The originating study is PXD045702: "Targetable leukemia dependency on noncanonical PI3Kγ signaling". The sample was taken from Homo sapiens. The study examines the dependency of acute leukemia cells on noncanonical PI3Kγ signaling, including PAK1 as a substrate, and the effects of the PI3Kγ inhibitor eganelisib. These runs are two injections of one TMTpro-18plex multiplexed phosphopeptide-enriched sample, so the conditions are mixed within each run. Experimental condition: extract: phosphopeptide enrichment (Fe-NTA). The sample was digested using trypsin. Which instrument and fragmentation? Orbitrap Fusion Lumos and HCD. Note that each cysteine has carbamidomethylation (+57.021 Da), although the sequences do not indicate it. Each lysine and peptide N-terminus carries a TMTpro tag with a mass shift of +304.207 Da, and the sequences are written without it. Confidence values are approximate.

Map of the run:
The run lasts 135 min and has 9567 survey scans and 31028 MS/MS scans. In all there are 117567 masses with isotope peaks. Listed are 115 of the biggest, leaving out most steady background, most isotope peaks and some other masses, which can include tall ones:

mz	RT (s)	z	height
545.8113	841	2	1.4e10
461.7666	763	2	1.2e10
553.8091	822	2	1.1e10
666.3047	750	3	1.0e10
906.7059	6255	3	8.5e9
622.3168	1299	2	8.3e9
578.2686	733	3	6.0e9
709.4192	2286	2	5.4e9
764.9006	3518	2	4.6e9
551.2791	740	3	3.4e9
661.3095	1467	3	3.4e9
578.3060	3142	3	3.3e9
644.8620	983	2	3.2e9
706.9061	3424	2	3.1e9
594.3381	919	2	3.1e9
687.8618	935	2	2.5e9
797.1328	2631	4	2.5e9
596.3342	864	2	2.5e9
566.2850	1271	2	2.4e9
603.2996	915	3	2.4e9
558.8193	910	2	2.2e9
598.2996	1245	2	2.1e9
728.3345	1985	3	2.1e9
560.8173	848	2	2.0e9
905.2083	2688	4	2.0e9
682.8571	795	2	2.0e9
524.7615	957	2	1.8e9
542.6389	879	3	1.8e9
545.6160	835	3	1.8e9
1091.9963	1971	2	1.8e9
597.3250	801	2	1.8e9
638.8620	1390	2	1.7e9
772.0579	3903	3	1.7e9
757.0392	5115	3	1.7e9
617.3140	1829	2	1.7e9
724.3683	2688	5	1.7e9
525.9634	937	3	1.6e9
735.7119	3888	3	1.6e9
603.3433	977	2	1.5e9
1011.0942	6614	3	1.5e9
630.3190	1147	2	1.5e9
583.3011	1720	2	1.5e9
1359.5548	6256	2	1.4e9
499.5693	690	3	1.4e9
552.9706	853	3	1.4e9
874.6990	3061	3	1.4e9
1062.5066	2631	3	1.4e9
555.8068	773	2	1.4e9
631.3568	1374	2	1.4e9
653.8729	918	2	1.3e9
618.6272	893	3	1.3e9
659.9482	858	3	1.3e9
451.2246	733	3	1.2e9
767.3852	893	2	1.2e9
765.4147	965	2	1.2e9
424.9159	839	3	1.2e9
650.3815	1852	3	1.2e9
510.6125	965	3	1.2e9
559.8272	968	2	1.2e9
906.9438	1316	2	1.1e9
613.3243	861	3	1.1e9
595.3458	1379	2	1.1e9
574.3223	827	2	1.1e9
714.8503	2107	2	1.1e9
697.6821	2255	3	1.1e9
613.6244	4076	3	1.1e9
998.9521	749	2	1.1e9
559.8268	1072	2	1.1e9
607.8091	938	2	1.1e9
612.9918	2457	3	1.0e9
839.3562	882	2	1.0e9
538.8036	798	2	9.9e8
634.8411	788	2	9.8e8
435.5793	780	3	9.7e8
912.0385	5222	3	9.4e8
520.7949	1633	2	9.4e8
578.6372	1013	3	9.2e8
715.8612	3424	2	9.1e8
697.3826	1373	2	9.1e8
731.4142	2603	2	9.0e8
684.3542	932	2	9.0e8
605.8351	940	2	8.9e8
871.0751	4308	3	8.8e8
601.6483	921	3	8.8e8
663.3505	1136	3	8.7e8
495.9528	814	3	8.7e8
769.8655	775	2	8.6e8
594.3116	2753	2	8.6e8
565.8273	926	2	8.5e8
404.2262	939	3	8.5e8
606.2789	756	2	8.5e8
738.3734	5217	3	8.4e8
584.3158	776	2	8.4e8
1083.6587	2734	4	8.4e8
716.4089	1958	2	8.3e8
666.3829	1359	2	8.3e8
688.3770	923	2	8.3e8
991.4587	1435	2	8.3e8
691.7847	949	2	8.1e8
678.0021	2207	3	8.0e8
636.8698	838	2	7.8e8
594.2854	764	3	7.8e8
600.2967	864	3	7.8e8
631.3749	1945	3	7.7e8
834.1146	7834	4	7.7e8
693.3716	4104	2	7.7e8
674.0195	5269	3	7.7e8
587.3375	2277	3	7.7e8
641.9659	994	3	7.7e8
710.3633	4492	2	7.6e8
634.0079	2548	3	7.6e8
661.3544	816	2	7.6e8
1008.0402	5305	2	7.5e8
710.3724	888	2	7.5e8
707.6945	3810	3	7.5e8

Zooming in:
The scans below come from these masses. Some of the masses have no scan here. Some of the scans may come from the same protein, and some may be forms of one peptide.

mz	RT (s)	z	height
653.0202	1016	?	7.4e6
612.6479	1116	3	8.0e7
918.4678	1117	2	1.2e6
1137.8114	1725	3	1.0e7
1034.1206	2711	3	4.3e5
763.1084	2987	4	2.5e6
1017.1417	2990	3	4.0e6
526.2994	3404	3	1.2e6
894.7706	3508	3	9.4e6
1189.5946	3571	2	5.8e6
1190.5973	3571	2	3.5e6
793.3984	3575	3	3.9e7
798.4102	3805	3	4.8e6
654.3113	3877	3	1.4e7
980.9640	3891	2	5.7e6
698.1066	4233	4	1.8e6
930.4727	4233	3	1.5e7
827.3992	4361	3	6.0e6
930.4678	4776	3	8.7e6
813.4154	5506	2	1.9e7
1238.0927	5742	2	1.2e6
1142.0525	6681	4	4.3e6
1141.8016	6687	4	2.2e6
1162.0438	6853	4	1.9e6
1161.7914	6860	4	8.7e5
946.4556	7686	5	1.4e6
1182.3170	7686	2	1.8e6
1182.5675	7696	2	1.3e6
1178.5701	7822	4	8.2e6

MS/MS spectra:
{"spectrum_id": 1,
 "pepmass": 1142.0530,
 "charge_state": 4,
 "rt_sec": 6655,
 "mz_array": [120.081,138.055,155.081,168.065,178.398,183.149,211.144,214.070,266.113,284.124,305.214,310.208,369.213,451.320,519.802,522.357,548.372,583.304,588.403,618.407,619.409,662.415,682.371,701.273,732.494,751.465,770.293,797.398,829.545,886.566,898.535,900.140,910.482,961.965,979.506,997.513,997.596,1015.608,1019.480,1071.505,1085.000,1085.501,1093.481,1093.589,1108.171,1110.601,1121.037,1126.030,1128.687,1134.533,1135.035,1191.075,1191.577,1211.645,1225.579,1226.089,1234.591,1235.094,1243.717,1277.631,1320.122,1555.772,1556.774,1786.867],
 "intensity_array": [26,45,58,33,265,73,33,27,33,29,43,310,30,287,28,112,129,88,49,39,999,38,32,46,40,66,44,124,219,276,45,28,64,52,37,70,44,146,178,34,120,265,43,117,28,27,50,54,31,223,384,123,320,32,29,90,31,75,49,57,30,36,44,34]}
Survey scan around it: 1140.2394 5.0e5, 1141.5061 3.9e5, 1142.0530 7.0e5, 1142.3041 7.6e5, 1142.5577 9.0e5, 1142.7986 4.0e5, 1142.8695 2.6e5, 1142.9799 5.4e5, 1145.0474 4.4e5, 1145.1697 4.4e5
Annotated peaks:
y1 +K 451.320
y2 +A 522.357
y3 +P 619.409
y3 2+ 310.208
y4 +L 732.494
y5 +P 829.545
y6 +G 886.566
y7 +E 1015.608
y8 +I 1128.687
y9 +D 1243.717
b2 +YD 583.304
b3 +V 682.371
b4 +D 797.398
b5 +L 910.482
b6 +S 997.513
b7 +L 1110.601
b8 +T 1211.645
b11 +TQD 1555.772
b14 2+ +TEH 961.965
b15 2+ +D 1019.480
b16 2+ +M 1085.000
b17 2+ +V 1134.533
b18 2+ +I 1191.075
b19 2+ +S 1234.591
y7-H2O 997.596
b6-H2O 979.506
b17-NH3 2+ 1126.030
b19-H2O 2+ 1225.579
b19-NH3 2+ 1226.089
internal GP 155.081
internal PL-CO 183.149
internal PL 211.144
internal EGP-H2O 266.113
internal EGP 284.124
whole tag 305.214
b16 2+ M+1 1085.501
b17 2+ M+1 1135.035
b18 2+ M+1 1191.577
b19 2+ M+1 1235.094
b11 M+1 1556.774
Assignment: YDVDLSLTTQDTEHDMVISTS[+79.9663]PSGGSEADIEGPLPAK isolated at M+1
Probability correct: 0.55
Other candidates: YDVDLSLTTQDTEHDMVISTSPSGGS[+79.9663]EADIEGPLPAK isolated at M+1, probability 0.15; YDVDLSLTTQDTEHDMVISTSPS[+79.9663]GGSEADIEGPLPAK isolated at M+1, probability 0.15; YDVDLSLTTQDTEHDMVIST[+79.9663]SPSGGSEADIEGPLPAK isolated at M+1, probability 0.05
From: Protein SON (SON, P18583)

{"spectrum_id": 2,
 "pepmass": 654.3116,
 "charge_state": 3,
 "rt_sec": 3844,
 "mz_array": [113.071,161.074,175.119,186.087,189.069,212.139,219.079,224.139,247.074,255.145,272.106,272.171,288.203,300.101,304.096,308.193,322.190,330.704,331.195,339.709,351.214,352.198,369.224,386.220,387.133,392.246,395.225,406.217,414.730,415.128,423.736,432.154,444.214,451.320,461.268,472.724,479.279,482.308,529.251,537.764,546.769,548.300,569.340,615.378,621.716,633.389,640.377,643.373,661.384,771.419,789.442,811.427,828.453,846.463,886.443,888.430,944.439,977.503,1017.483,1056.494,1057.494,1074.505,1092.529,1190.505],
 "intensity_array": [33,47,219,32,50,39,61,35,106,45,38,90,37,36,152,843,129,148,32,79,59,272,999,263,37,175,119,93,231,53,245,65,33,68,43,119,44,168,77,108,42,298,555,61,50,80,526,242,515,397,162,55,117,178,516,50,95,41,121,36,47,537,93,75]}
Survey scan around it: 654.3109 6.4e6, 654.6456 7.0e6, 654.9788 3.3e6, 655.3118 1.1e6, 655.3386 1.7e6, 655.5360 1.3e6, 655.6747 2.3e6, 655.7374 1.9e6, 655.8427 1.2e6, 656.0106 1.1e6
Annotated peaks:
y1 +R 175.119
y2 +P 272.171
y3 +P 369.224
y4 +L 482.308
y5 +S 569.340
y6 +A 640.377
y7 +M 771.419
y8 +D 886.443
y9 +M 1017.483
y10 +G 1074.505
b1 +S 392.246
b2 +S 479.279
b6 944.439
b8 +MD 1190.505
y2-NH3 255.145
y3-H2O 351.214
y3-NH3 352.198
y10-H2O 1056.494
b2-H2O 461.268
b3-H3PO4 548.300
b4-H3PO4 661.384
b5-H3PO4 789.442
b6-H3PO4 846.463
b7-H3PO4 977.503
b8-H3PO4 1092.529
internal GM-CO 161.074
internal QG 186.087
internal GM 189.069
internal MD-CO 219.079
internal MD 247.074
internal GMD 304.096
internal QGMD 432.154
y10-H2O M+1 1057.494
Assignment: SSS[+79.9663]LQGMDMASLPPR
Probability correct: 0.95
From: pre-mRNA 3' end processing protein WDR33 (WDR33, Q9C0J8)

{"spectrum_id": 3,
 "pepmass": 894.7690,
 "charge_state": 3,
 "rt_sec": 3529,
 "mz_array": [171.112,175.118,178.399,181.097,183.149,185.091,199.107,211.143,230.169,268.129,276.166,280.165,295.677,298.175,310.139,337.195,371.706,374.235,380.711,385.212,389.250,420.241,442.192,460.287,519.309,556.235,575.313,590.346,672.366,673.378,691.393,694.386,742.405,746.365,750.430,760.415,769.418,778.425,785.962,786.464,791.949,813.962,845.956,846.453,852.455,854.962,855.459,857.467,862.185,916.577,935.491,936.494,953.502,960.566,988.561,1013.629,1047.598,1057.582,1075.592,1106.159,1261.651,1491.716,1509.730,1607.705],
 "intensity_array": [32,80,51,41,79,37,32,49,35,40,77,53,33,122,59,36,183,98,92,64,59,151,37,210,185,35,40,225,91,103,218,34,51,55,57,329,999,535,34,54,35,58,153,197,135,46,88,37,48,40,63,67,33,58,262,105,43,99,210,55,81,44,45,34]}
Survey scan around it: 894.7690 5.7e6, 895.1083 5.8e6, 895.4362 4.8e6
Annotated peaks:
y1 +R 175.118
y2 +T 276.166
y3 +L 389.250
y4 +A 460.287
y5 +D 575.313
y6 +P 672.366
y7 +P 769.418
y7 2+ 385.212
b1 +D 420.241
b2 +V 519.309
b3 +A 590.346
b4 +T 691.393
b5 +S 778.425
b7 +PI 988.561
b8 +S 1075.592
y8-H3PO4 852.455
y9-H3PO4 953.502
b4-H2O 673.378
b5-H2O 760.415
b6-H2O 857.467
b8-H2O 1057.582
a5 750.430
a7 960.566
a8 1047.598
internal VA 171.112
internal PT-H2O 181.097
internal PI-CO 183.149
internal SP 185.091
internal PT 199.107
internal PI 211.143
internal SPI-H2O 280.165
internal SPI 298.175
internal PPD 310.139
internal PTEN 442.192
internal PTENN 556.235
Assignment: DVATSPISPTENNTT[+79.9663]PPDALTR isolated at M+1
Probability correct: 0.35
Other candidates: DVATSPISPTEN[+0.9840]NTT[+79.9663]PPDALTR, probability 0.30; DVATSPISPTENN[+0.9840]TT[+79.9663]PPDALTR, probability 0.30
From: Serine/threonine-protein kinase PAK 1 (PAK1, Q13153)

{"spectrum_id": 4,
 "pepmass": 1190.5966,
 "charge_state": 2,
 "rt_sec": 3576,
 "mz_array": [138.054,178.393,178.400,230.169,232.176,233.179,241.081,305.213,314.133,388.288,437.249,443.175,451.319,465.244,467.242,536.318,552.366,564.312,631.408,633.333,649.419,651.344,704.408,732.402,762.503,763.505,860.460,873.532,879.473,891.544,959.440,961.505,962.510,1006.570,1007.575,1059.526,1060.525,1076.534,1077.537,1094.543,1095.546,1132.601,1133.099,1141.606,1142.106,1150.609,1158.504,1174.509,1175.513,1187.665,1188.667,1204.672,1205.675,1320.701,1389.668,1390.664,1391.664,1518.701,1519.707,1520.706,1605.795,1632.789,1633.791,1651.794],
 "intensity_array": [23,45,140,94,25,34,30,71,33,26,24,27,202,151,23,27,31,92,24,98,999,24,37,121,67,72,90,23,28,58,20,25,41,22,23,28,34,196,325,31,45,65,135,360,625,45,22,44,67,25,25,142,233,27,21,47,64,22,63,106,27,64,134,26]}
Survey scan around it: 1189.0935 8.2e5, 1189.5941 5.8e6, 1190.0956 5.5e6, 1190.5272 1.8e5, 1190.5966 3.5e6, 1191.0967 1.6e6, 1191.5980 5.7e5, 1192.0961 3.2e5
Annotated peaks:
y1 +K 451.319
y2 +T 552.366
y3 +P 649.419
y4 +I 762.503
y5 +E 891.544
y6 +D 1006.570
y8 +PT 1204.672
b1 +C 465.244
b2 +V 564.312
b7 1174.509
y3-H2O 631.408
y5-H2O 873.532
y9-H2O 2+ 651.344
b3-H3PO4 633.333
b4-H3PO4 732.402
b5-H3PO4 860.460
b6-H3PO4 961.505
b7-H3PO4 1076.534
b10-H3PO4 1389.668
b11-H3PO4 1518.701
a1 437.249
a2 536.318
internal TDP 314.133
internal PTDE 443.175
whole tag 305.213
y4 M+1 763.505
b6-H3PO4 M+1 962.510
y6 M+1 1007.575
b7-H3PO4 M+1 1077.537
b7 M+1 1175.513
y8 M+1 1205.675
b10-H3PO4 M+1 1390.664
b10-H3PO4 M+2 1391.664
b11-H3PO4 M+1 1519.707
b11-H3PO4 M+2 1520.706
Assignment: CVS[+79.9663]VQTDPTDEIPTK isolated at M+2
Probability correct: 0.90
Other candidates: CVSVQT[+79.9663]DPTDEIPTK isolated at M+2, probability 0.10
From: Protein SON (SON, P18583)

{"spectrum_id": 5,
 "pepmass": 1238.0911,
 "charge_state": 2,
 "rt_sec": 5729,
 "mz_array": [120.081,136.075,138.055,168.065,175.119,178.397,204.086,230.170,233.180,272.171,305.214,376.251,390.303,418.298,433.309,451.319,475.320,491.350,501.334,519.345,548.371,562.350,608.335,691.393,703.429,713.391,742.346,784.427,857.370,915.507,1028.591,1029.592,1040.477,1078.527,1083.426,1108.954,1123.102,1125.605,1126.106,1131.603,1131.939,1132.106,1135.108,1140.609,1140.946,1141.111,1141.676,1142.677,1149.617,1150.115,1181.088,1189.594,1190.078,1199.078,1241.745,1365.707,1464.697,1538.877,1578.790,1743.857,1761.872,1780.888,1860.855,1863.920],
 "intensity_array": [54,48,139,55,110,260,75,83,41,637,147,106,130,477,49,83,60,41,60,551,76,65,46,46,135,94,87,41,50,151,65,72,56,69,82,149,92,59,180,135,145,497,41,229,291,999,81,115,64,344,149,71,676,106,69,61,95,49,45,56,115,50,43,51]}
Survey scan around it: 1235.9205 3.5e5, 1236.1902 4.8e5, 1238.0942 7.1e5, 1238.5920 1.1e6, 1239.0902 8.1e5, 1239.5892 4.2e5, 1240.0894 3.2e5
Annotated peaks:
y1 +R 175.119
y2 +P 272.171
b1 +L 418.298
b2 +T 519.345
b4 +PS 703.429
b6 +PD 915.507
b7 +I 1028.591
b8 +I 1141.676
y7-H3PO4 742.346
y8-H3PO4 857.370
b2-H2O 501.334
a1 390.303
a2 491.350
whole tag 305.214
b7 M+1 1029.592
b8 M+1 1142.677
Assignment: LTPSPDIIVLS[+79.9663]DNEASS[+79.9663]PR
Probability correct: 0.90
Other candidates: LTPSPDIIVLS[+79.9663]DNEAS[+79.9663]SPR, probability 0.05
From: Transcriptional repressor p66-beta (GATAD2B, Q8WXI9)

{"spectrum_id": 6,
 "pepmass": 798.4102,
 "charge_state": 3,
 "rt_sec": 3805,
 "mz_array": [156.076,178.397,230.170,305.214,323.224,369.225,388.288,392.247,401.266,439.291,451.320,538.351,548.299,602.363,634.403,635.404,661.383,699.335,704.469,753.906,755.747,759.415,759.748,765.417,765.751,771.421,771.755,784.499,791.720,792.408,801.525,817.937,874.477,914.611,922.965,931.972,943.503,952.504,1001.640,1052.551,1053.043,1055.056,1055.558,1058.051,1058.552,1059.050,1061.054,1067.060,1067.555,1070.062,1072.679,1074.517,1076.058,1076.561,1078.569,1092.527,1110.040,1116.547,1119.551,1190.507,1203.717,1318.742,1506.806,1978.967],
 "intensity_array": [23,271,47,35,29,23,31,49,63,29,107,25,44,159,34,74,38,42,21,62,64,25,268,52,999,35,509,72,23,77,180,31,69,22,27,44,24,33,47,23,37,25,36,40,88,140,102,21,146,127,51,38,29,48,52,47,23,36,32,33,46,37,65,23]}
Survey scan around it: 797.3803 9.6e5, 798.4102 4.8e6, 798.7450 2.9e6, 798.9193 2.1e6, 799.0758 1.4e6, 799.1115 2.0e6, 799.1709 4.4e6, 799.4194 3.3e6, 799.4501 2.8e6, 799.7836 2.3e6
Compared with scan 2, the neutral mass is about 432.30 Da heavier. Shared peaks include scan 2's b1 and b8. Shifted by that mass: scan 2's y2 to 704.469 (y3 here), y3 to 801.525 (y4 here), y4 to 914.611 (y5 here), y5 to 1001.640 (y6 here), y6 to 1072.679 (y7 here).
Annotated peaks:
y1 +K 451.320
y3 +PR 704.469
y4 +P 801.525
y4 2+ 401.266
y5 +L 914.611
y6 +S 1001.640
y7 +A 1072.679
y8 +M 1203.717
y8 2+ 602.363
y9 +D 1318.742
y11 +GM 1506.806
y11 2+ 753.906
y12 2+ +Q 817.937
y13 2+ +L 874.477
b1 +S 392.247
b8 1190.507
y4-NH3 784.499
y15-H3PO4 2+ 952.504
b3-H3PO4 548.299
b4-H3PO4 661.383
b8-H3PO4 1092.527
b15-H3PO4 2+ 922.965
p-H3PO4 3+ 765.751
p-H2O 3+ 792.408
whole tag 305.214
Assignment: SSS[+79.9663]LQGMDMASLPPRK
Probability correct: 0.70
Other candidates: SS[+79.9663]SLQGMDMASLPPRK, probability 0.30
From: pre-mRNA 3' end processing protein WDR33 (WDR33, Q9C0J8)

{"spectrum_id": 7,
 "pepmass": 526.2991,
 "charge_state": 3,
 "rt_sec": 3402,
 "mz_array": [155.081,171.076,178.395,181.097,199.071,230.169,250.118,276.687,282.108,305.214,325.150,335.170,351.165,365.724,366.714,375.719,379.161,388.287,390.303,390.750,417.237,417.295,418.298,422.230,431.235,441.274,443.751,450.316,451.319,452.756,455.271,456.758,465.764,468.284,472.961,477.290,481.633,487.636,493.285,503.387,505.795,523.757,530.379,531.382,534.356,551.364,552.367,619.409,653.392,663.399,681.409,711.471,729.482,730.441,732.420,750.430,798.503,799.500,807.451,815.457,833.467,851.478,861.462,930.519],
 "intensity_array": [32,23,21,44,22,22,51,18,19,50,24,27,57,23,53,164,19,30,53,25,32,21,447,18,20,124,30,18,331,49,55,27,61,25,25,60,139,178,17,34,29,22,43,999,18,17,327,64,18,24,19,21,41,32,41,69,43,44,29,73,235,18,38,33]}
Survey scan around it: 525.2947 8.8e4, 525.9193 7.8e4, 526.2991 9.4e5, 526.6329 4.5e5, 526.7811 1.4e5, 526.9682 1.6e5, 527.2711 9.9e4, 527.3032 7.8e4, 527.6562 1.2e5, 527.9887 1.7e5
Annotated peaks:
y1 +K 451.319
y2 +T 552.367
y2 2+ 276.687
y3 +E 681.409
y6 2+ +PTS[+79.9663] 523.757
b1 +I 418.298
b2 +L 531.382
b4 +PT 729.482
y2-H2O 534.356
y3-H2O 663.399
y4-H3PO4 750.430
y4-H3PO4 2+ 375.719
y5-H3PO4 851.478
b4-H2O 711.471
b5-H3PO4 798.503
a1 390.303
a2 503.387
whole tag 305.214
b5-H3PO4 M+1 799.500
Assignment: ILPTS[+79.9663]ETK
Probability correct: 0.99
From: Protein SON (SON, P18583)

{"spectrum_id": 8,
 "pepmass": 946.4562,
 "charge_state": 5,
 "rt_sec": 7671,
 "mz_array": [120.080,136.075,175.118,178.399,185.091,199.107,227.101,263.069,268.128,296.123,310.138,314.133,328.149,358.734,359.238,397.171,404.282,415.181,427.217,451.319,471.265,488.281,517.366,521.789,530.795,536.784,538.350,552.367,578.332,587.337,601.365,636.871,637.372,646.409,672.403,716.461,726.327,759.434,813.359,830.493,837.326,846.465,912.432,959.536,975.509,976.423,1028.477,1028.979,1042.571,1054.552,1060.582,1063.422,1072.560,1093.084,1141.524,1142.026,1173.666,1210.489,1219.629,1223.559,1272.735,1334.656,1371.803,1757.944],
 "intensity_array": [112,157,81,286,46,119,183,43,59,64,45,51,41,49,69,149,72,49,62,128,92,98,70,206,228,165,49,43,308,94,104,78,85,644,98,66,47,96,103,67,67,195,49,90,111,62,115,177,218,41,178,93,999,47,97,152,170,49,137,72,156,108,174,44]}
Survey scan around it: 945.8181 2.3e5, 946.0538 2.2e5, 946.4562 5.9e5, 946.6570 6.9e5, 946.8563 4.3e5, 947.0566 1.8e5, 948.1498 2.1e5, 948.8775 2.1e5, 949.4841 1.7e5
Annotated peaks:
y1 +R 175.118
y3 +AL 359.238
y4 +E 488.281
y5 +I 601.365
y6 +A 672.403
y7 +S 759.434
y8 +S 846.465
y9 +E 975.509
y10 +P 1072.560
y10 2+ 536.784
y11 +F 1219.629
y12 +D 1334.656
y19 2+ 1028.477
y21 2+ +PE 1141.524
b1 +V 404.282
b2 +L 517.366
b3 +E 646.409
b5 +PS 830.493
b6 +E 959.536
b7 +T 1060.582
b8 +L 1173.666
b9 +V 1272.735
b10 +V 1371.803
y10-H2O 1054.552
b7-H2O 1042.571
b14-H3PO4 1757.944
internal PS 185.091
internal PT 199.107
internal EP 227.101
internal M[+15.9949]D 263.069
internal EPS-H2O 296.123
internal PTE-H2O 310.138
internal EPS 314.133
internal PTE 328.149
internal PSET 415.181
internal LEPS 427.217
F immonium 120.080
Y immonium 136.075
y19 2+ M+1 1028.979
y21 2+ M+1 1142.026
Assignment: VLEPSETLVVSSET[+79.9663]PTEVYPEPSTSTTM[+15.9949]DFPESSAIEALR isolated at M+2
Probability correct: 0.50
Other candidates: VLEPSETLVVSS[+79.9663]ETPTEVYPEPSTSTTM[+15.9949]DFPESSAIEALR isolated at M+2, probability 0.25; VLEPSETLVVS[+79.9663]SETPTEVYPEPSTSTTM[+15.9949]DFPESSAIEALR isolated at M+2, probability 0.15; VLEPSETLVVSSETPT[+79.9663]EVYPEPSTSTTM[+15.9949]DFPESSAIEALR isolated at M+2, probability 0.05
From: Protein SON (SON, P18583)

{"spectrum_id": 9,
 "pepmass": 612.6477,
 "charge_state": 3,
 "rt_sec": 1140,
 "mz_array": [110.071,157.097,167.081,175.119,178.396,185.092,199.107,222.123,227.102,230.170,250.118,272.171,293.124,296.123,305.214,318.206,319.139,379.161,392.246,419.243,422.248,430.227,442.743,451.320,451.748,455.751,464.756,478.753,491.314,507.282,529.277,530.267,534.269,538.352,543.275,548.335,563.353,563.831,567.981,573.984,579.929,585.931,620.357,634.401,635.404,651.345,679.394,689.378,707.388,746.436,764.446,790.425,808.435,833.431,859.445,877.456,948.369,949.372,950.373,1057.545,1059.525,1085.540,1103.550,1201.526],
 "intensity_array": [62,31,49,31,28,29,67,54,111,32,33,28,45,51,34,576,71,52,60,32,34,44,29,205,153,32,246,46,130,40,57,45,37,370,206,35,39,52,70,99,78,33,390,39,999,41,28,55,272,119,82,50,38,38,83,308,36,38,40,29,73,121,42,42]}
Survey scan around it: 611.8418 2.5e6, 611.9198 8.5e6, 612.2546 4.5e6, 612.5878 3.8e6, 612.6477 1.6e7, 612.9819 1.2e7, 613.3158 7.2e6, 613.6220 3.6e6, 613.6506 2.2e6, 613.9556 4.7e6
Annotated peaks:
y1 +K 451.320
y2 +S 538.352
y3 +P 635.404
y3 2+ 318.206
y4 +E 764.446
b1 +S 392.246
b2 +V 491.314
b3 +E 620.357
b4 +S 707.388
b5 +T 808.435
b8 +S[+79.9663]PE 1201.526
y4-H2O 746.436
y5-H2O 2+ 422.248
b4-H2O 689.378
b5-H2O 790.425
b6-H3PO4 877.456
b8-H3PO4 1103.550
a4 679.394
internal PS-CO 157.097
internal PS-H2O 167.081
internal PS 185.092
internal PE-CO 199.107
internal PE 227.102
whole tag 305.214
Assignment: SVESTS[+79.9663]PEPSK
Probability correct: 0.98
From: Protein SON (SON, P18583)

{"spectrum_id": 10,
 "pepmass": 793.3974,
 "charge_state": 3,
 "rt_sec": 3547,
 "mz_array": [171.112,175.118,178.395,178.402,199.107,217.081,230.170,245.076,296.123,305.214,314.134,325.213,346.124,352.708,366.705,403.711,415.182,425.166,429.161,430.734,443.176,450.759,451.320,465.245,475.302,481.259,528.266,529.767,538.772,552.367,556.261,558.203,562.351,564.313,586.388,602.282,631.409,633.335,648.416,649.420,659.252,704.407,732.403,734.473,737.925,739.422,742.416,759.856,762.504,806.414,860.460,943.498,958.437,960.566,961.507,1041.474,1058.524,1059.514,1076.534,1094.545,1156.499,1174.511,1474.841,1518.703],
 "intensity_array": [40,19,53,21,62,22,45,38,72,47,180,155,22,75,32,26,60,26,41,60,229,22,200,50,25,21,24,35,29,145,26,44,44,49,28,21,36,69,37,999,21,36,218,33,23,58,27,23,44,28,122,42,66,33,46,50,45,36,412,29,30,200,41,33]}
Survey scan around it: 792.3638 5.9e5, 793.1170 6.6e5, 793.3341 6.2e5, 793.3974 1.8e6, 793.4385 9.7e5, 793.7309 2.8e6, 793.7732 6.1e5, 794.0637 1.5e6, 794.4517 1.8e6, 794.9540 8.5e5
Annotated peaks:
y1 +K 451.320
y2 +T 552.367
y3 +P 649.420
y3 2+ 325.213
y4 +I 762.504
b1 +C 465.245
b2 +V 564.313
b5 +S[+79.9663]VQ 958.437
b7 +TD 1174.511
y3-H2O 631.409
b3-H3PO4 633.335
b4-H3PO4 732.403
b5-H3PO4 860.460
b6-H3PO4 961.507
b6-H2O 1041.474
b7-H3PO4 1076.534
b7-H2O 1156.499
b11-H3PO4 1518.703
internal PT-CO 171.112
internal PT 199.107
internal TD 217.081
internal DE 245.076
internal TDP-H2O 296.123
internal TDP 314.134
internal TDE 346.124
internal TDPT 415.182
internal DPTD 429.161
internal PTDE 443.176
internal PTDEI 556.261
whole tag 305.214
Assignment: CVS[+79.9663]VQTDPTDEIPTK
Probability correct: 0.99
From: Protein SON (SON, P18583)

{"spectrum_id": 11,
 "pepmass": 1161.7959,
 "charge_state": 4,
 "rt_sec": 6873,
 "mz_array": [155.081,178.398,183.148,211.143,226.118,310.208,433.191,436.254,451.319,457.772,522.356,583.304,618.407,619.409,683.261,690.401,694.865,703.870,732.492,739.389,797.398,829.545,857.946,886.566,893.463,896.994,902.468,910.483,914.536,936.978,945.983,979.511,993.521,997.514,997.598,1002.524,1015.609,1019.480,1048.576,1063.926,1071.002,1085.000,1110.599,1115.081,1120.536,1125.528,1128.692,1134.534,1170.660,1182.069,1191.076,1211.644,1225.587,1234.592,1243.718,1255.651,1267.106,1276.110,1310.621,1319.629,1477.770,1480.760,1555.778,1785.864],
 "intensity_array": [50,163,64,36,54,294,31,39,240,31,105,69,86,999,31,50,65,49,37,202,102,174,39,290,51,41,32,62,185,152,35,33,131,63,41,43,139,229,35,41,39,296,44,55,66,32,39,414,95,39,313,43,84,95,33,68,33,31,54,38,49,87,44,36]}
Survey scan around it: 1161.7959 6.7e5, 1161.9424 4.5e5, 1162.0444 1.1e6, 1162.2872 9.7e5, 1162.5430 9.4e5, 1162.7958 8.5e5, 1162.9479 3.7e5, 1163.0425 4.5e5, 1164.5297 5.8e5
Annotated peaks:
y1 +K 451.319
y2 +A 522.356
y3 +P 619.409
y3 2+ 310.208
y4 +L 732.492
y5 +P 829.545
y6 +G 886.566
y7 +E 1015.609
y8 +I 1128.692
y9 +D 1243.718
b2 +YD 583.304
b4 +VD 797.398
b5 +L 910.483
b6 +S 997.514
b7 +L 1110.599
b8 +T 1211.644
b11 +TQD 1555.778
b13 +TE 1785.864
b15 2+ +HD 1019.480
b16 2+ +M 1085.000
b17 2+ +V 1134.534
b18 2+ +I 1191.076
b19 2+ +S 1234.592
y7-H2O 997.598
b6-H2O 979.511
b17-H2O 2+ 1125.528
b18-H2O 2+ 1182.069
b19-H2O 2+ 1225.587
b20-H2O 2+ 1276.110
b21-H3PO4 2+ 1319.629
internal GP 155.081
internal PL-CO 183.148
internal PL 211.143
Assignment: YDVDLSLTTQDTEHDMVISTS[+79.9663]PSGGS[+79.9663]EADIEGPLPAK
Probability correct: 0.25
Other candidates: YDVDLSLTTQDTEHDMVISTS[+79.9663]PS[+79.9663]GGSEADIEGPLPAK, probability 0.20; YDVDLSLTTQDTEHDMVIS[+79.9663]TSPSGGS[+79.9663]EADIEGPLPAK, probability 0.10; YDVDLSLTTQDTEHDMVIS[+79.9663]TS[+79.9663]PSGGSEADIEGPLPAK, probability 0.10; something unlisted, probability 0.35
From: Protein SON (SON, P18583), if the peptide is right

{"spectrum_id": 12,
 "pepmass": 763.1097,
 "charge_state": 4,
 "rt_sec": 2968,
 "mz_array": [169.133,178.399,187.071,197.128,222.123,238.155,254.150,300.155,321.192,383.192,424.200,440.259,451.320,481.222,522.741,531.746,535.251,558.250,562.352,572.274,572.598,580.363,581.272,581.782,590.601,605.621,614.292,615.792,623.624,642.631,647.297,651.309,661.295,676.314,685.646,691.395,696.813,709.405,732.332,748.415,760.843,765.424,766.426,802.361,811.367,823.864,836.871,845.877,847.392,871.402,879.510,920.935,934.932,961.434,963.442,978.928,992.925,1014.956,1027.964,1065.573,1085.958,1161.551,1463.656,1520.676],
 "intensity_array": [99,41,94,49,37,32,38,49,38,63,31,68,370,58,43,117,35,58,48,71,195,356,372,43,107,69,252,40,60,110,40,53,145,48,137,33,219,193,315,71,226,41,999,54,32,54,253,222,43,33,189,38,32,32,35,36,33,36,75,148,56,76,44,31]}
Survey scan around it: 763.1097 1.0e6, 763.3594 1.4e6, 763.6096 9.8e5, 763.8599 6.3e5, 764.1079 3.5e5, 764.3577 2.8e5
Annotated peaks:
y1 +K 451.320
y2 +E 580.363
y3 +E 709.405
y4 +G 766.426
y5 +I 879.510
y5 2+ 440.259
y7 +GE 1065.573
b4 847.392
b4 2+ 424.200
b5 +N 961.434
b5 2+ 481.222
b6 2+ +T 531.746
b7 +V 1161.551
b8 2+ +C 661.295
b9 2+ +A 696.813
b10 +A 1463.656
b10 2+ 732.332
b11 +G 1520.676
b11 2+ 760.843
b12 2+ +T 811.367
b15 2+ +S[+79.9663]PV 992.925
b17 2+ +GE 1085.958
y2-H2O 562.352
y3-H2O 691.395
y4-H2O 748.415
b6-H2O 2+ 522.741
b7-H2O 2+ 572.274
b12-H2O 2+ 802.361
b13-H3PO4 2+ 845.877
internal PV-CO 169.133
internal GE 187.071
internal PV 197.128
internal PVG 254.150
internal GEI 300.155
internal PVGE 383.192
Assignment: EM[+15.9949]EHNTVCAAGTS[+79.9663]PVGEIGEEK
Probability correct: 0.85
Other candidates: EM[+15.9949]EHNTVCAAGT[+79.9663]SPVGEIGEEK, probability 0.10
From: Protein SON (SON, P18583)

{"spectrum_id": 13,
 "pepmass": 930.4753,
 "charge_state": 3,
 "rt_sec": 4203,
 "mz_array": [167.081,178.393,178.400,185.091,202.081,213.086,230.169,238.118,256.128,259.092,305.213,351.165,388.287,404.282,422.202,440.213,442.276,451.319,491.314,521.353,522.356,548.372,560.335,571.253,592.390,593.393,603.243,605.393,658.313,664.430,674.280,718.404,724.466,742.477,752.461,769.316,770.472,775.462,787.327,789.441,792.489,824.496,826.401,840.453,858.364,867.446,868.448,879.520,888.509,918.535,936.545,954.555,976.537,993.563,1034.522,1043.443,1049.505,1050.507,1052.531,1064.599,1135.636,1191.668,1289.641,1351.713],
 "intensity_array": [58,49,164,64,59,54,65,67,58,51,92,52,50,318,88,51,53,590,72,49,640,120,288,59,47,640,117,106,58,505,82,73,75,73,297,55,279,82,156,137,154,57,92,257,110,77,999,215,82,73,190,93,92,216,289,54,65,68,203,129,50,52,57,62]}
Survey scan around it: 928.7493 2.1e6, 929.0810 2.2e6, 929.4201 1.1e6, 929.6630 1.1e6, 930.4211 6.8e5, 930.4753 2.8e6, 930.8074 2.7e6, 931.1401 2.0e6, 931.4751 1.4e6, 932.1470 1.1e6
Annotated peaks:
y1 +K 451.319
y2 +A 522.356
y3 +A 593.393
y4 +A 664.430
y5 +Q 792.489
y6 +S 879.520
y7 +N 993.563
y8 +A 1064.599
y9 +A 1135.636
y11 +TD 1351.713
b1 +V 404.282
b2 +S 491.314
b3 +S[+79.9663] 658.313
b5 +PL 868.448
b7 +PS 1052.531
y5-NH3 775.462
y7-NH3 976.537
b3-H3PO4 560.335
b5-H3PO4 770.472
b7-H3PO4 954.555
b7-H2O 1034.522
b10-H2O 1289.641
a5 840.453
internal PS-H2O 167.081
internal PS 185.091
internal NS 202.081
internal PSA-H2O 238.118
internal PSA 256.128
internal PSPSA 440.213
internal PSPSAM 571.253
internal PSAMTD 603.243
whole tag 305.213
Assignment: VSS[+79.9663]PLPSPSAMTDAANSQAAAK
Probability correct: 0.98
From: Transcriptional repressor p66-beta (GATAD2B, Q8WXI9)

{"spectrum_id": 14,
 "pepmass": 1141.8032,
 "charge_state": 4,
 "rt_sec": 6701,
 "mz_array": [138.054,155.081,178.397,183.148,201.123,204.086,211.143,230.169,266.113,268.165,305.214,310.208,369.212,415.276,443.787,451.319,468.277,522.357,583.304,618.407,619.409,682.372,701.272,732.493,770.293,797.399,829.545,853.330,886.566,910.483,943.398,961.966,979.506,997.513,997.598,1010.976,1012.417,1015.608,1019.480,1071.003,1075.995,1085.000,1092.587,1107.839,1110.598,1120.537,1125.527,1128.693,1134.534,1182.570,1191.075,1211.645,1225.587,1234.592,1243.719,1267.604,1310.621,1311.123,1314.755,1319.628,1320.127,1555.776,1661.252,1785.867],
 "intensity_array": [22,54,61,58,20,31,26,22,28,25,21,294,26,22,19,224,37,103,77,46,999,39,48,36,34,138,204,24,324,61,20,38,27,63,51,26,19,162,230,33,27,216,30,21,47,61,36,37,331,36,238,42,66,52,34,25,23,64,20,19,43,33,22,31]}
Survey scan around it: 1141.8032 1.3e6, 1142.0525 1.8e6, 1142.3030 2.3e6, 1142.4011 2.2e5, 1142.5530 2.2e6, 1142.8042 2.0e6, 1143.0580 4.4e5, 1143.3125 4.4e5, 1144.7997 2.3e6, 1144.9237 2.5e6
Annotated peaks:
y1 +K 451.319
y2 +A 522.357
y3 +P 619.409
y3 2+ 310.208
y4 +L 732.493
y5 +P 829.545
y5 2+ 415.276
y6 +G 886.566
y6 2+ 443.787
y7 +E 1015.608
y8 +I 1128.693
y9 +D 1243.719
y10 +A 1314.755
b1 +Y 468.277
b2 +D 583.304
b3 +V 682.372
b4 +D 797.399
b5 +L 910.483
b6 +S 997.513
b7 +L 1110.598
b8 +T 1211.645
b11 +TQD 1555.776
b13 +TE 1785.867
b14 2+ +H 961.966
b15 2+ +D 1019.480
b16 2+ +M 1085.000
b17 2+ +V 1134.534
b18 2+ +I 1191.075
b19 2+ +S 1234.592
y7-H2O 997.598
b6-H2O 979.506
b7-H2O 1092.587
b15-NH3 2+ 1010.976
b16-H2O 2+ 1075.995
b17-H2O 2+ 1125.527
b18-NH3 2+ 1182.570
b19-H2O 2+ 1225.587
b21-H3PO4 2+ 1319.628
internal GP 155.081
internal PL-CO 183.148
internal LS 201.123
internal PL 211.143
internal GPL 268.165
whole tag 305.214
b21-H3PO4 2+ M+1 1320.127
Assignment: YDVDLSLTTQDTEHDMVISTS[+79.9663]PSGGSEADIEGPLPAK
Probability correct: 0.75
Other candidates: YDVDLSLTTQDTEHDMVIS[+79.9663]TSPSGGSEADIEGPLPAK, probability 0.10; YDVDLSLTTQDTEHDMVIST[+79.9663]SPSGGSEADIEGPLPAK, probability 0.05
From: Protein SON (SON, P18583)

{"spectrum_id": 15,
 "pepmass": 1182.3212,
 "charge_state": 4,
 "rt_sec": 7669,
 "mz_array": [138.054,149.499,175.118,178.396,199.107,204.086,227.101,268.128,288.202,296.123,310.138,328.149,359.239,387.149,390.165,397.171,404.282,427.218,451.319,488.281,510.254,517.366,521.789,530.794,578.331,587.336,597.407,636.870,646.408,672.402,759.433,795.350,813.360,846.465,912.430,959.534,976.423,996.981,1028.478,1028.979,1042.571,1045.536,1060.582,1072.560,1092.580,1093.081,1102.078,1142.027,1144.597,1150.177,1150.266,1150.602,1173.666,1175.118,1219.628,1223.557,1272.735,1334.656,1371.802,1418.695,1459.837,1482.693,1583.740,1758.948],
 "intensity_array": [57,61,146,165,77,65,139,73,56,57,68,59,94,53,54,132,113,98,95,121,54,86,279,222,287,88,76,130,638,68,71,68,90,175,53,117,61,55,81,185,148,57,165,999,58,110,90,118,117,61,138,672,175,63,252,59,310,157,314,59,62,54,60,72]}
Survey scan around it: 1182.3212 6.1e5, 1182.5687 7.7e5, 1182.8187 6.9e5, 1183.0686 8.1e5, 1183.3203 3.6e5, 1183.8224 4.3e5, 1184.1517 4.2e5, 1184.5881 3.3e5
Annotated peaks:
y1 +R 175.118
y2 +L 288.202
y3 +A 359.239
y4 +E 488.281
y6 +AI 672.402
y7 +S 759.433
y8 +S 846.465
y10 +PE 1072.560
y11 +F 1219.628
y12 +D 1334.656
y19 2+ 1028.478
b1 +V 404.282
b2 +L 517.366
b3 +E 646.408
b6 +PSE 959.534
b7 +T 1060.582
b8 +L 1173.666
b9 +V 1272.735
b10 +V 1371.802
b7-H2O 1042.571
internal PT 199.107
internal EP 227.101
internal PTE-H2O 310.138
internal PTE 328.149
internal YPE 390.165
internal LEPS 427.218
y19 2+ M+1 1028.979
Assignment: VLEPSETLVVSSET[+79.9663]PTEVYPEPSTSTTM[+15.9949]DFPESSAIEALR
Probability correct: 0.40
Other candidates: VLEPSETLVVSS[+79.9663]ETPTEVYPEPSTSTTM[+15.9949]DFPESSAIEALR, probability 0.20; VLEPSETLVVSSETPT[+79.9663]EVYPEPSTSTTM[+15.9949]DFPESSAIEALR, probability 0.10; VLEPSETLVVS[+79.9663]SETPTEVYPEPSTSTTM[+15.9949]DFPESSAIEALR, probability 0.10; something unlisted, probability 0.20
From: Protein SON (SON, P18583), if the peptide is right

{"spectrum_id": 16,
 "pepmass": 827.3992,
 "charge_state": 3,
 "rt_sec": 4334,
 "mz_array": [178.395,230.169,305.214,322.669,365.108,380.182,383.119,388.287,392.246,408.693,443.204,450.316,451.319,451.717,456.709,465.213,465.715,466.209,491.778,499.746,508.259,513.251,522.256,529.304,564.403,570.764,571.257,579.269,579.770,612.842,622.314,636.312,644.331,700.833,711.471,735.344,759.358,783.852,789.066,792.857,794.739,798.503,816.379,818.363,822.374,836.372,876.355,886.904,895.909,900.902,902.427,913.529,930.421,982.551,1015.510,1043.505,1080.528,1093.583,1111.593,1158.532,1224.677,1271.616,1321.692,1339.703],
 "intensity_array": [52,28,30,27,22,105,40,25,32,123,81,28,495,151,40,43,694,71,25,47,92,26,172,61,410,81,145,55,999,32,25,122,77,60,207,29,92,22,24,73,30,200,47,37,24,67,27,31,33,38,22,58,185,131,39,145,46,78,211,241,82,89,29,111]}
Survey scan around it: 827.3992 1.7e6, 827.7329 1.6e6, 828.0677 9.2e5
Annotated peaks:
y1 +K 451.319
y2 +L 564.403
y3 +F 711.471
y4 +S 798.503
y5 +D 913.529
y6 +S[+79.9663] 1080.528
b1 +S 392.246
b2 +H 529.304
b3 +D 644.331
b3 2+ 322.669
b4 +D 759.358
b4 2+ 380.182
b5 +G 816.379
b5 2+ 408.693
b6 +N 930.421
b6 2+ 465.715
b7 +I 1043.505
b7 2+ 522.256
b8 +D 1158.532
b8 2+ 579.770
b9 +L 1271.616
b9 2+ 636.312
b10 2+ +E 700.833
y6-H3PO4 982.551
y6-H3PO4 2+ 491.778
y7-H3PO4 1111.593
y8-H3PO4 1224.677
y8-H3PO4 2+ 612.842
y9-H3PO4 1339.703
b6-H2O 2+ 456.709
b7-H2O 2+ 513.251
b8-H2O 2+ 570.764
b8-NH3 2+ 571.257
b11-H3PO4 2+ 735.344
b12-H3PO4 2+ 792.857
b13-H3PO4 2+ 836.372
b13-H2O 2+ 876.355
a6 902.427
a7 1015.510
p-H3PO4 3+ 794.739
whole tag 305.214
Assignment: SHDDGNIDLES[+79.9663]DSFLK
Probability correct: 0.99
From: Protein SON (SON, P18583)

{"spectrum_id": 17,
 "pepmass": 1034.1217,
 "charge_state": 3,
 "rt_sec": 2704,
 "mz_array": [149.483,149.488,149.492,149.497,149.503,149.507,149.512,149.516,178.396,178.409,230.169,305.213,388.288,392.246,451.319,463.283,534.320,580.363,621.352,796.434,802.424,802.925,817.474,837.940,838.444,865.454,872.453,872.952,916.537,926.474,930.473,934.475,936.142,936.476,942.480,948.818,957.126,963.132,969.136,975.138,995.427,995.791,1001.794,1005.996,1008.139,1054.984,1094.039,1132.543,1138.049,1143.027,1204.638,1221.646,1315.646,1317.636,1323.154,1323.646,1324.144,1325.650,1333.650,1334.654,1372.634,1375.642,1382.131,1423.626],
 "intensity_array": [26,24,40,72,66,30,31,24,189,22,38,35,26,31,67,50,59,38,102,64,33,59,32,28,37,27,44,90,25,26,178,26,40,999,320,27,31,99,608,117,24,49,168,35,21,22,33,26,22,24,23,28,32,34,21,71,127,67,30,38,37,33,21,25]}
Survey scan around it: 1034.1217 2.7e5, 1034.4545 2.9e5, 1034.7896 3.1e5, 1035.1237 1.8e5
Annotated peaks:
y1 +K 451.319
y2 +E 580.363
y4 +SE 796.434
b1 +S 392.246
b2 +A 463.283
b3 +A 534.320
b4 +S 621.352
b6 +PV 817.474
b7 +V 916.537
b10 +SSM 1221.646
b13 2+ +PER 802.424
b14 2+ +A 837.940
y5-H3PO4 865.454
b15-H3PO4 2+ 872.453
whole tag 305.213
b13 2+ M+1 802.925
b14 2+ M+1 838.444
b15-H3PO4 2+ M+1 872.952
Assignment: SAASPVVSSMPERAS[+79.9663]ES[+79.9663]S[+79.9663]SEEK
Probability correct: 0.85
Other candidates: something unlisted, probability 0.15
From: Protein SON (SON, P18583)

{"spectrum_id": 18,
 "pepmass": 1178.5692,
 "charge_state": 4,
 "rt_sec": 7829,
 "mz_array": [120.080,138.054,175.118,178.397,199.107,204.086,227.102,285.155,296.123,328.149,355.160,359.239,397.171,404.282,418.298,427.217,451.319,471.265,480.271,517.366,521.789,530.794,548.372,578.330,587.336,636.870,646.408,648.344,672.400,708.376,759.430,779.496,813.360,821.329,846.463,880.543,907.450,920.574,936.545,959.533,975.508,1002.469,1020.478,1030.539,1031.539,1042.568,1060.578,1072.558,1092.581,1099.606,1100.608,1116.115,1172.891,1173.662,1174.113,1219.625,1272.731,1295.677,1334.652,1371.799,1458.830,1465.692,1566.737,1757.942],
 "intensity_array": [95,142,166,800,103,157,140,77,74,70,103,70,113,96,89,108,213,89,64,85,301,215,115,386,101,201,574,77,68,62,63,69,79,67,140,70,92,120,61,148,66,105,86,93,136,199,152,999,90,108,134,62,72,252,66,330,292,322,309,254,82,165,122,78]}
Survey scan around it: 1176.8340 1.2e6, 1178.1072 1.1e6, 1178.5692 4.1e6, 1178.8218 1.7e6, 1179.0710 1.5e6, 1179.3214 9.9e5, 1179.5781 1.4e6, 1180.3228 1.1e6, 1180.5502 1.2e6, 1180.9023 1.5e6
Annotated peaks:
y1 +R 175.118
y3 +AL 359.239
y6 +AIE 672.400
y7 +S 759.430
y8 +S 846.463
y9 +E 975.508
y10 +P 1072.558
y11 +F 1219.625
y12 +D 1334.652
y13 +M 1465.692
y14 +T 1566.737
y19 2+ 1020.478
b1 +V 404.282
b2 +L 517.366
b3 +E 646.408
b6 +PSE 959.533
b7 +T 1060.578
b8 +L 1173.662
b9 +V 1272.731
b10 +V 1371.799
b11 +S 1458.830
b7-H2O 1042.568
b14-H3PO4 1757.942
internal PT 199.107
internal EP 227.102
internal PTE 328.149
internal LEPS 427.217
F immonium 120.080
Assignment: VLEPSETLVVSSET[+79.9663]PTEVYPEPSTSTTMDFPESSAIEALR isolated at M+1
Probability correct: 0.55
Other candidates: VLEPSETLVVSS[+79.9663]ETPTEVYPEPSTSTTMDFPESSAIEALR isolated at M+1, probability 0.30; VLEPSETLVVSSETPT[+79.9663]EVYPEPSTSTTMDFPESSAIEALR isolated at M+1, probability 0.05
From: Protein SON (SON, P18583)

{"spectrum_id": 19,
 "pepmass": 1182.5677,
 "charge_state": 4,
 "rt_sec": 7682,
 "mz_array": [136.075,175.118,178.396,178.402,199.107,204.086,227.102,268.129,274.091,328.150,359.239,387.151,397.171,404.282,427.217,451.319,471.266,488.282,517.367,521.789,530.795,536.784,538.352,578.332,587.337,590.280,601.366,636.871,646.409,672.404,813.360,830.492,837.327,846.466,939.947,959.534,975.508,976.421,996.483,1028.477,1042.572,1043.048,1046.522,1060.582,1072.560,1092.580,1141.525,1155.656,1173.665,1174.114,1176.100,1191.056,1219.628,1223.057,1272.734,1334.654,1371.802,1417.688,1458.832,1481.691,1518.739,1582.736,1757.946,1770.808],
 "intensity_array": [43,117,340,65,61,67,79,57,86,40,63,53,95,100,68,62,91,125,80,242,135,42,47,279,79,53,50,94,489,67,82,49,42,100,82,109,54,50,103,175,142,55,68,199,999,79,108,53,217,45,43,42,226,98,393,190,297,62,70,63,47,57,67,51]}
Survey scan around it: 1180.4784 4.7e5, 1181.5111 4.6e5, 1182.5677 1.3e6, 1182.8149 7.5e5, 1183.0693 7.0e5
Annotated peaks:
y1 +R 175.118
y3 +AL 359.239
y4 +E 488.282
y5 +I 601.366
y6 +A 672.404
y8 +SS 846.466
y9 +E 975.508
y10 +P 1072.560
y10 2+ 536.784
y11 +F 1219.628
y12 +D 1334.654
y13 +M[+15.9949] 1481.691
y14 +T 1582.736
y16 +ST 1770.808
y19 2+ +PST 1028.477
y21 2+ +PE 1141.525
y22 2+ +Y 1223.057
b1 +V 404.282
b2 +L 517.367
b3 +E 646.409
b5 +PS 830.492
b6 +E 959.534
b7 +T 1060.582
b8 +L 1173.665
b9 +V 1272.734
b10 +V 1371.802
b11 +S 1458.832
y13-CH4SO 1417.688
y14-CH4SO 1518.739
y19-CH4SO 2+ 996.483
y22-CH4SO 2+ 1191.056
b7-H2O 1042.572
b8-H2O 1155.656
b14-H3PO4 1757.946
internal PT 199.107
internal EP 227.102
internal PTE 328.150
internal LEPS 427.217
internal PTEVY 590.280
Y immonium 136.075
Assignment: VLEPSETLVVSSET[+79.9663]PTEVYPEPSTSTTM[+15.9949]DFPESSAIEALR isolated at M+1
Probability correct: 0.60
Other candidates: VLEPSETLVVSS[+79.9663]ETPTEVYPEPSTSTTM[+15.9949]DFPESSAIEALR isolated at M+1, probability 0.30; VLEPSETLVVSSETPT[+79.9663]EVYPEPSTSTTM[+15.9949]DFPESSAIEALR isolated at M+1, probability 0.05
From: Protein SON (SON, P18583)

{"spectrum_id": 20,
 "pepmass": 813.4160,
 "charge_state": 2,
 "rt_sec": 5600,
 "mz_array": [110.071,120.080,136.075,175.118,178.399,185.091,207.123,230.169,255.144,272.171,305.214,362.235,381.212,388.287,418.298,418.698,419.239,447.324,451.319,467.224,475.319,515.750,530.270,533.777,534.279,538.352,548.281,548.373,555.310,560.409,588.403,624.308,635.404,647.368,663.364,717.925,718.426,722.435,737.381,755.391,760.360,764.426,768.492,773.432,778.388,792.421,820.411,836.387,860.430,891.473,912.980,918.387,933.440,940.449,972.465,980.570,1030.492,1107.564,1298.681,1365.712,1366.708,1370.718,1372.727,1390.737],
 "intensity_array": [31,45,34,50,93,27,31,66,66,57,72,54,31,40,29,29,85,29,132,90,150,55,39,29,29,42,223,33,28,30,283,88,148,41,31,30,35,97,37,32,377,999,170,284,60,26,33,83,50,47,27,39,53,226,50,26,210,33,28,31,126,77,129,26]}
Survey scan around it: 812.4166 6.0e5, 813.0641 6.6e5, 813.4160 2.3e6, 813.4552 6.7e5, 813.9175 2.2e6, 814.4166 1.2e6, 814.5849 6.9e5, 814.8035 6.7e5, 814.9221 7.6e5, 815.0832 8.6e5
Annotated peaks:
y1 +R 175.118
y2 +P 272.171
y3 +F 419.239
y4 +E 548.281
y6 +PD 760.360
b1 +G 362.235
b2 +L 475.319
b3 +L 588.403
y2-NH3 255.144
y4-H2O 530.270
y8-H3PO4 940.449
b5-H3PO4 768.492
b7-H3PO4 980.570
a2 447.324
a3 560.409
p-H3PO4 2+ 764.426
F immonium 120.080
whole tag 305.214
Assignment: GLLPT[+79.9663]PDEFPR
Probability correct: 0.99
From: pre-mRNA 3' end processing protein WDR33 (WDR33, Q9C0J8)

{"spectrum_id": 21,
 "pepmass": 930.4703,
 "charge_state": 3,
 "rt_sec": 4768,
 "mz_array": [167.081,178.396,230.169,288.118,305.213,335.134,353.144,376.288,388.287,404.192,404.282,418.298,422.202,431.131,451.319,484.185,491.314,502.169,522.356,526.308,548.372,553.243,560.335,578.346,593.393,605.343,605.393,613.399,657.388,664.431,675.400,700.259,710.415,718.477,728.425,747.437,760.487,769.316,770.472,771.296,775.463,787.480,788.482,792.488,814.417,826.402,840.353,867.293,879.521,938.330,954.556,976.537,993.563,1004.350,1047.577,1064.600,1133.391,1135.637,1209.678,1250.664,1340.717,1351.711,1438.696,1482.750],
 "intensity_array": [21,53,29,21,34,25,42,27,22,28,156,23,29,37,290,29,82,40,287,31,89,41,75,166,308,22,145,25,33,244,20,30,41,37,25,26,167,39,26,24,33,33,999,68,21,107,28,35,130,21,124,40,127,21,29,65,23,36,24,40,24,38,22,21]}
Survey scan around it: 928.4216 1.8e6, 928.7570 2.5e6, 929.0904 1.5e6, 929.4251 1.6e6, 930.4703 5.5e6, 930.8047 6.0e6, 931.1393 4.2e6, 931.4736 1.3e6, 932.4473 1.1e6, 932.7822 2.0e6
The same precursor as scan 13, but 9 min later. A modification may sit on another residue here, which would move the fragments between the two sites. Shared peaks include scan 13's y3, y4, y5, y6, y7, y8, y9 and y11.
Annotated peaks:
y1 +K 451.319
y2 +A 522.356
y3 +A 593.393
y4 +A 664.431
y5 +Q 792.488
y6 +S 879.521
y7 +N 993.563
y8 +A 1064.600
y9 +A 1135.637
y10 +D 1250.664
y11 +T 1351.711
y12 +M 1482.750
b1 +V 404.282
b2 +S 491.314
b3 +S 578.346
b4 +P 675.400
b5 +L 788.482
b11 1438.696
y5-NH3 775.463
y7-NH3 976.537
y8-NH3 1047.577
b3-H2O 560.335
b4-H2O 657.388
b5-H2O 770.472
b7-H3PO4 954.556
b10-H3PO4 1209.678
b11-H3PO4 1340.717
a1 376.288
a5 760.487
internal TDA 288.118
whole tag 305.213
Assignment: VSSPLPS[+79.9663]PSAMTDAANSQAAAK
Probability correct: 0.98
From: Transcriptional repressor p66-beta (GATAD2B, Q8WXI9)

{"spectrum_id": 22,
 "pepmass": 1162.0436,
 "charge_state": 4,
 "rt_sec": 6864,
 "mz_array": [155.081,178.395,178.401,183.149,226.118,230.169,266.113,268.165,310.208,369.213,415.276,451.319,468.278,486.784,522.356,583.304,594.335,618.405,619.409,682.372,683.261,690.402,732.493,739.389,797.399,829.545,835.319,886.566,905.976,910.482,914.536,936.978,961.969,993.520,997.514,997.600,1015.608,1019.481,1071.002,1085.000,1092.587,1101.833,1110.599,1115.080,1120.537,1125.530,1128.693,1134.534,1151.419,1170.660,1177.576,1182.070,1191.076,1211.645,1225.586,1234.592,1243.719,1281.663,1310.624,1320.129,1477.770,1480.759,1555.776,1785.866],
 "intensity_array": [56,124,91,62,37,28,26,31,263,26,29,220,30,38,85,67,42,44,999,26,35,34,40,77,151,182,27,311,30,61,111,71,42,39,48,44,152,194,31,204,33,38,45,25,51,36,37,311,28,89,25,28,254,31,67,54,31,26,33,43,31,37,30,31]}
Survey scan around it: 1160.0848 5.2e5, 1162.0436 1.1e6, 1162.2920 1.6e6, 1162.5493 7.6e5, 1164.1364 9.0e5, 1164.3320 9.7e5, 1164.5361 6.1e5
Annotated peaks:
y1 +K 451.319
y2 +A 522.356
y3 +P 619.409
y3 2+ 310.208
y4 +L 732.493
y5 +P 829.545
y5 2+ 415.276
y6 +G 886.566
y7 +E 1015.608
y8 +I 1128.693
y9 +D 1243.719
b1 +Y 468.278
b2 +D 583.304
b3 +V 682.372
b4 +D 797.399
b5 +L 910.482
b6 +S 997.514
b7 +L 1110.599
b8 +T 1211.645
b11 +TQD 1555.776
b13 +TE 1785.866
b14 2+ +H 961.969
b15 2+ +D 1019.481
b16 2+ +M 1085.000
b17 2+ +V 1134.534
b18 2+ +I 1191.076
b19 2+ +S 1234.592
y7-H2O 997.600
y16-H3PO4 2+ 905.976
b7-H2O 1092.587
b17-H2O 2+ 1125.530
b18-H2O 2+ 1182.070
b19-H2O 2+ 1225.586
internal GP 155.081
internal GPL 268.165
Assignment: YDVDLSLTTQDTEHDMVISTS[+79.9663]PS[+79.9663]GGSEADIEGPLPAK isolated at M+1
Probability correct: 0.40
Other candidates: YDVDLSLTTQDTEHDMVISTS[+79.9663]PSGGS[+79.9663]EADIEGPLPAK isolated at M+1, probability 0.35; something unlisted, probability 0.25
From: Protein SON (SON, P18583), if the peptide is right

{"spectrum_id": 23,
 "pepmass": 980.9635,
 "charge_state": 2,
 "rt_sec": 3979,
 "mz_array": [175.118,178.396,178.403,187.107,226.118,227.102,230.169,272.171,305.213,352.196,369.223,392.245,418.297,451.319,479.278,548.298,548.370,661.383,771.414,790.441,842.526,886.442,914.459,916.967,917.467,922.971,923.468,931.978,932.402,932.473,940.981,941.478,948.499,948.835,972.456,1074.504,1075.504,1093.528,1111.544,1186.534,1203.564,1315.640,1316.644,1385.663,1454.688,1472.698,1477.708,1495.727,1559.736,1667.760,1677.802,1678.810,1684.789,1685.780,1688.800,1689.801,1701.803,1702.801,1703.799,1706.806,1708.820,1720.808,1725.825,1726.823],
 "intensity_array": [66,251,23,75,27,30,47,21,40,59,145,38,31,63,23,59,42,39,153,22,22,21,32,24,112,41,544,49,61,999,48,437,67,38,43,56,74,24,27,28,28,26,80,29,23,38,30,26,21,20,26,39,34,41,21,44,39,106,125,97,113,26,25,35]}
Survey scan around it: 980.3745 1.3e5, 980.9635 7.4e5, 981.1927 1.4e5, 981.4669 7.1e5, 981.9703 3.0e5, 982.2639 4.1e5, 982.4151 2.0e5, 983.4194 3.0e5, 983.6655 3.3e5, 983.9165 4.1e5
The same neutral mass as scan 2, in a different charge state, but 2 min later. Recurring here: scan 2's b1, b2, y1, y2, y3, y7, y8 and y10.
Annotated peaks:
y1 +R 175.118
y2 +P 272.171
y3 +P 369.223
y7 771.414
y8 +D 886.442
y10 +GM 1074.504
y12 +LQ 1315.640
b1 +S 392.245
b2 +S 479.278
y3-NH3 352.196
b3-H3PO4 548.298
b4-H3PO4 661.383
p-H3PO4 2+ 931.978
whole tag 305.213
y10 M+1 1075.504
Assignment: SSS[+79.9663]LQGMDMASLPPR
Probability correct: 0.95
From: pre-mRNA 3' end processing protein WDR33 (WDR33, Q9C0J8)

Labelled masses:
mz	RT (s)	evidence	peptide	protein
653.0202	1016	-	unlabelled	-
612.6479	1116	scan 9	SVESTS[+79.9663]PEPSK	SON
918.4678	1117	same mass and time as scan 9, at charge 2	SVESTS[+79.9663]PEPSK	SON
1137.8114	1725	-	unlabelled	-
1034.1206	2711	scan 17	SAASPVVSSMPERAS[+79.9663]ES[+79.9663]S[+79.9663]SEEK	SON
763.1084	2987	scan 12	EM[+15.9949]EHNTVCAAGTS[+79.9663]PVGEIGEEK (site uncertain)	SON
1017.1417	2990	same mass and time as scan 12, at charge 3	EM[+15.9949]EHNTVCAAGTS[+79.9663]PVGEIGEEK (site uncertain)	SON
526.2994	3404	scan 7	ILPTS[+79.9663]ETK	SON
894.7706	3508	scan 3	DVATSPISPTENNTT[+79.9663]PPDALTR isolated at M+1 (uncertain)	PAK1
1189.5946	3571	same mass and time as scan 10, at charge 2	CVS[+79.9663]VQTDPTDEIPTK	SON
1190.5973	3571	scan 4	CVS[+79.9663]VQTDPTDEIPTK isolated at M+2 (site uncertain)	SON
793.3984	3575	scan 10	CVS[+79.9663]VQTDPTDEIPTK	SON
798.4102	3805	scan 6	SSS[+79.9663]LQGMDMASLPPRK (site uncertain)	WDR33
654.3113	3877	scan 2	SSS[+79.9663]LQGMDMASLPPR	WDR33
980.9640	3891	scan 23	SSS[+79.9663]LQGMDMASLPPR	WDR33
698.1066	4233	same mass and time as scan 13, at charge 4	VSS[+79.9663]PLPSPSAMTDAANSQAAAK	GATAD2B
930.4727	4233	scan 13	VSS[+79.9663]PLPSPSAMTDAANSQAAAK	GATAD2B
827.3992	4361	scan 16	SHDDGNIDLES[+79.9663]DSFLK	SON
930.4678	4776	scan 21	VSSPLPS[+79.9663]PSAMTDAANSQAAAK	GATAD2B
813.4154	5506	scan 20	GLLPT[+79.9663]PDEFPR	WDR33
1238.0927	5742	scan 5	LTPSPDIIVLS[+79.9663]DNEASS[+79.9663]PR (site uncertain)	GATAD2B
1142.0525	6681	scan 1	YDVDLSLTTQDTEHDMVISTS[+79.9663]PSGGSEADIEGPLPAK isolated at M+1 (site uncertain)	SON
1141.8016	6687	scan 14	YDVDLSLTTQDTEHDMVISTS[+79.9663]PSGGSEADIEGPLPAK (site uncertain)	SON
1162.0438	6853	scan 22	YDVDLSLTTQDTEHDMVISTS[+79.9663]PS[+79.9663]GGSEADIEGPLPAK isolated at M+1 (only a guess)	SON, if the peptide is right
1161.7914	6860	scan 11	YDVDLSLTTQDTEHDMVISTS[+79.9663]PSGGS[+79.9663]EADIEGPLPAK (only a guess)	SON, if the peptide is right
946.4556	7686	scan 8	VLEPSETLVVSSET[+79.9663]PTEVYPEPSTSTTM[+15.9949]DFPESSAIEALR isolated at M+2 (site uncertain)	SON
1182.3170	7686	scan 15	VLEPSETLVVSSET[+79.9663]PTEVYPEPSTSTTM[+15.9949]DFPESSAIEALR (only a guess)	SON, if the peptide is right
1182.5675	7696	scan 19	VLEPSETLVVSSET[+79.9663]PTEVYPEPSTSTTM[+15.9949]DFPESSAIEALR isolated at M+1 (site uncertain)	SON
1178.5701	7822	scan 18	VLEPSETLVVSSET[+79.9663]PTEVYPEPSTSTTMDFPESSAIEALR isolated at M+1 (site uncertain)	SON

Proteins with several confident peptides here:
- Scans 1, 4, 7, 8, 9, 10, 12, 14, 16, 17, 18 and 19: 8 peptides of Protein SON (SON, P18583). These scans cover residues 92-106, 142-157, 278-288, 299-338, 1544-1573, 1626-1662 and 1766-1787 of its 2426 residues. Scans 11, 15 and 22 may belong here too.
- Scans 2, 6, 20 and 23: 3 peptides of pre-mRNA 3' end processing protein WDR33 (WDR33, Q9C0J8). These scans cover residues 1162-1172 and 1217-1232 of its 1336 residues.
- Scans 5, 13 and 21: 2 peptides of Transcriptional repressor p66-beta (GATAD2B, Q8WXI9). These scans cover residues 119-137 and 332-353 of its 593 residues.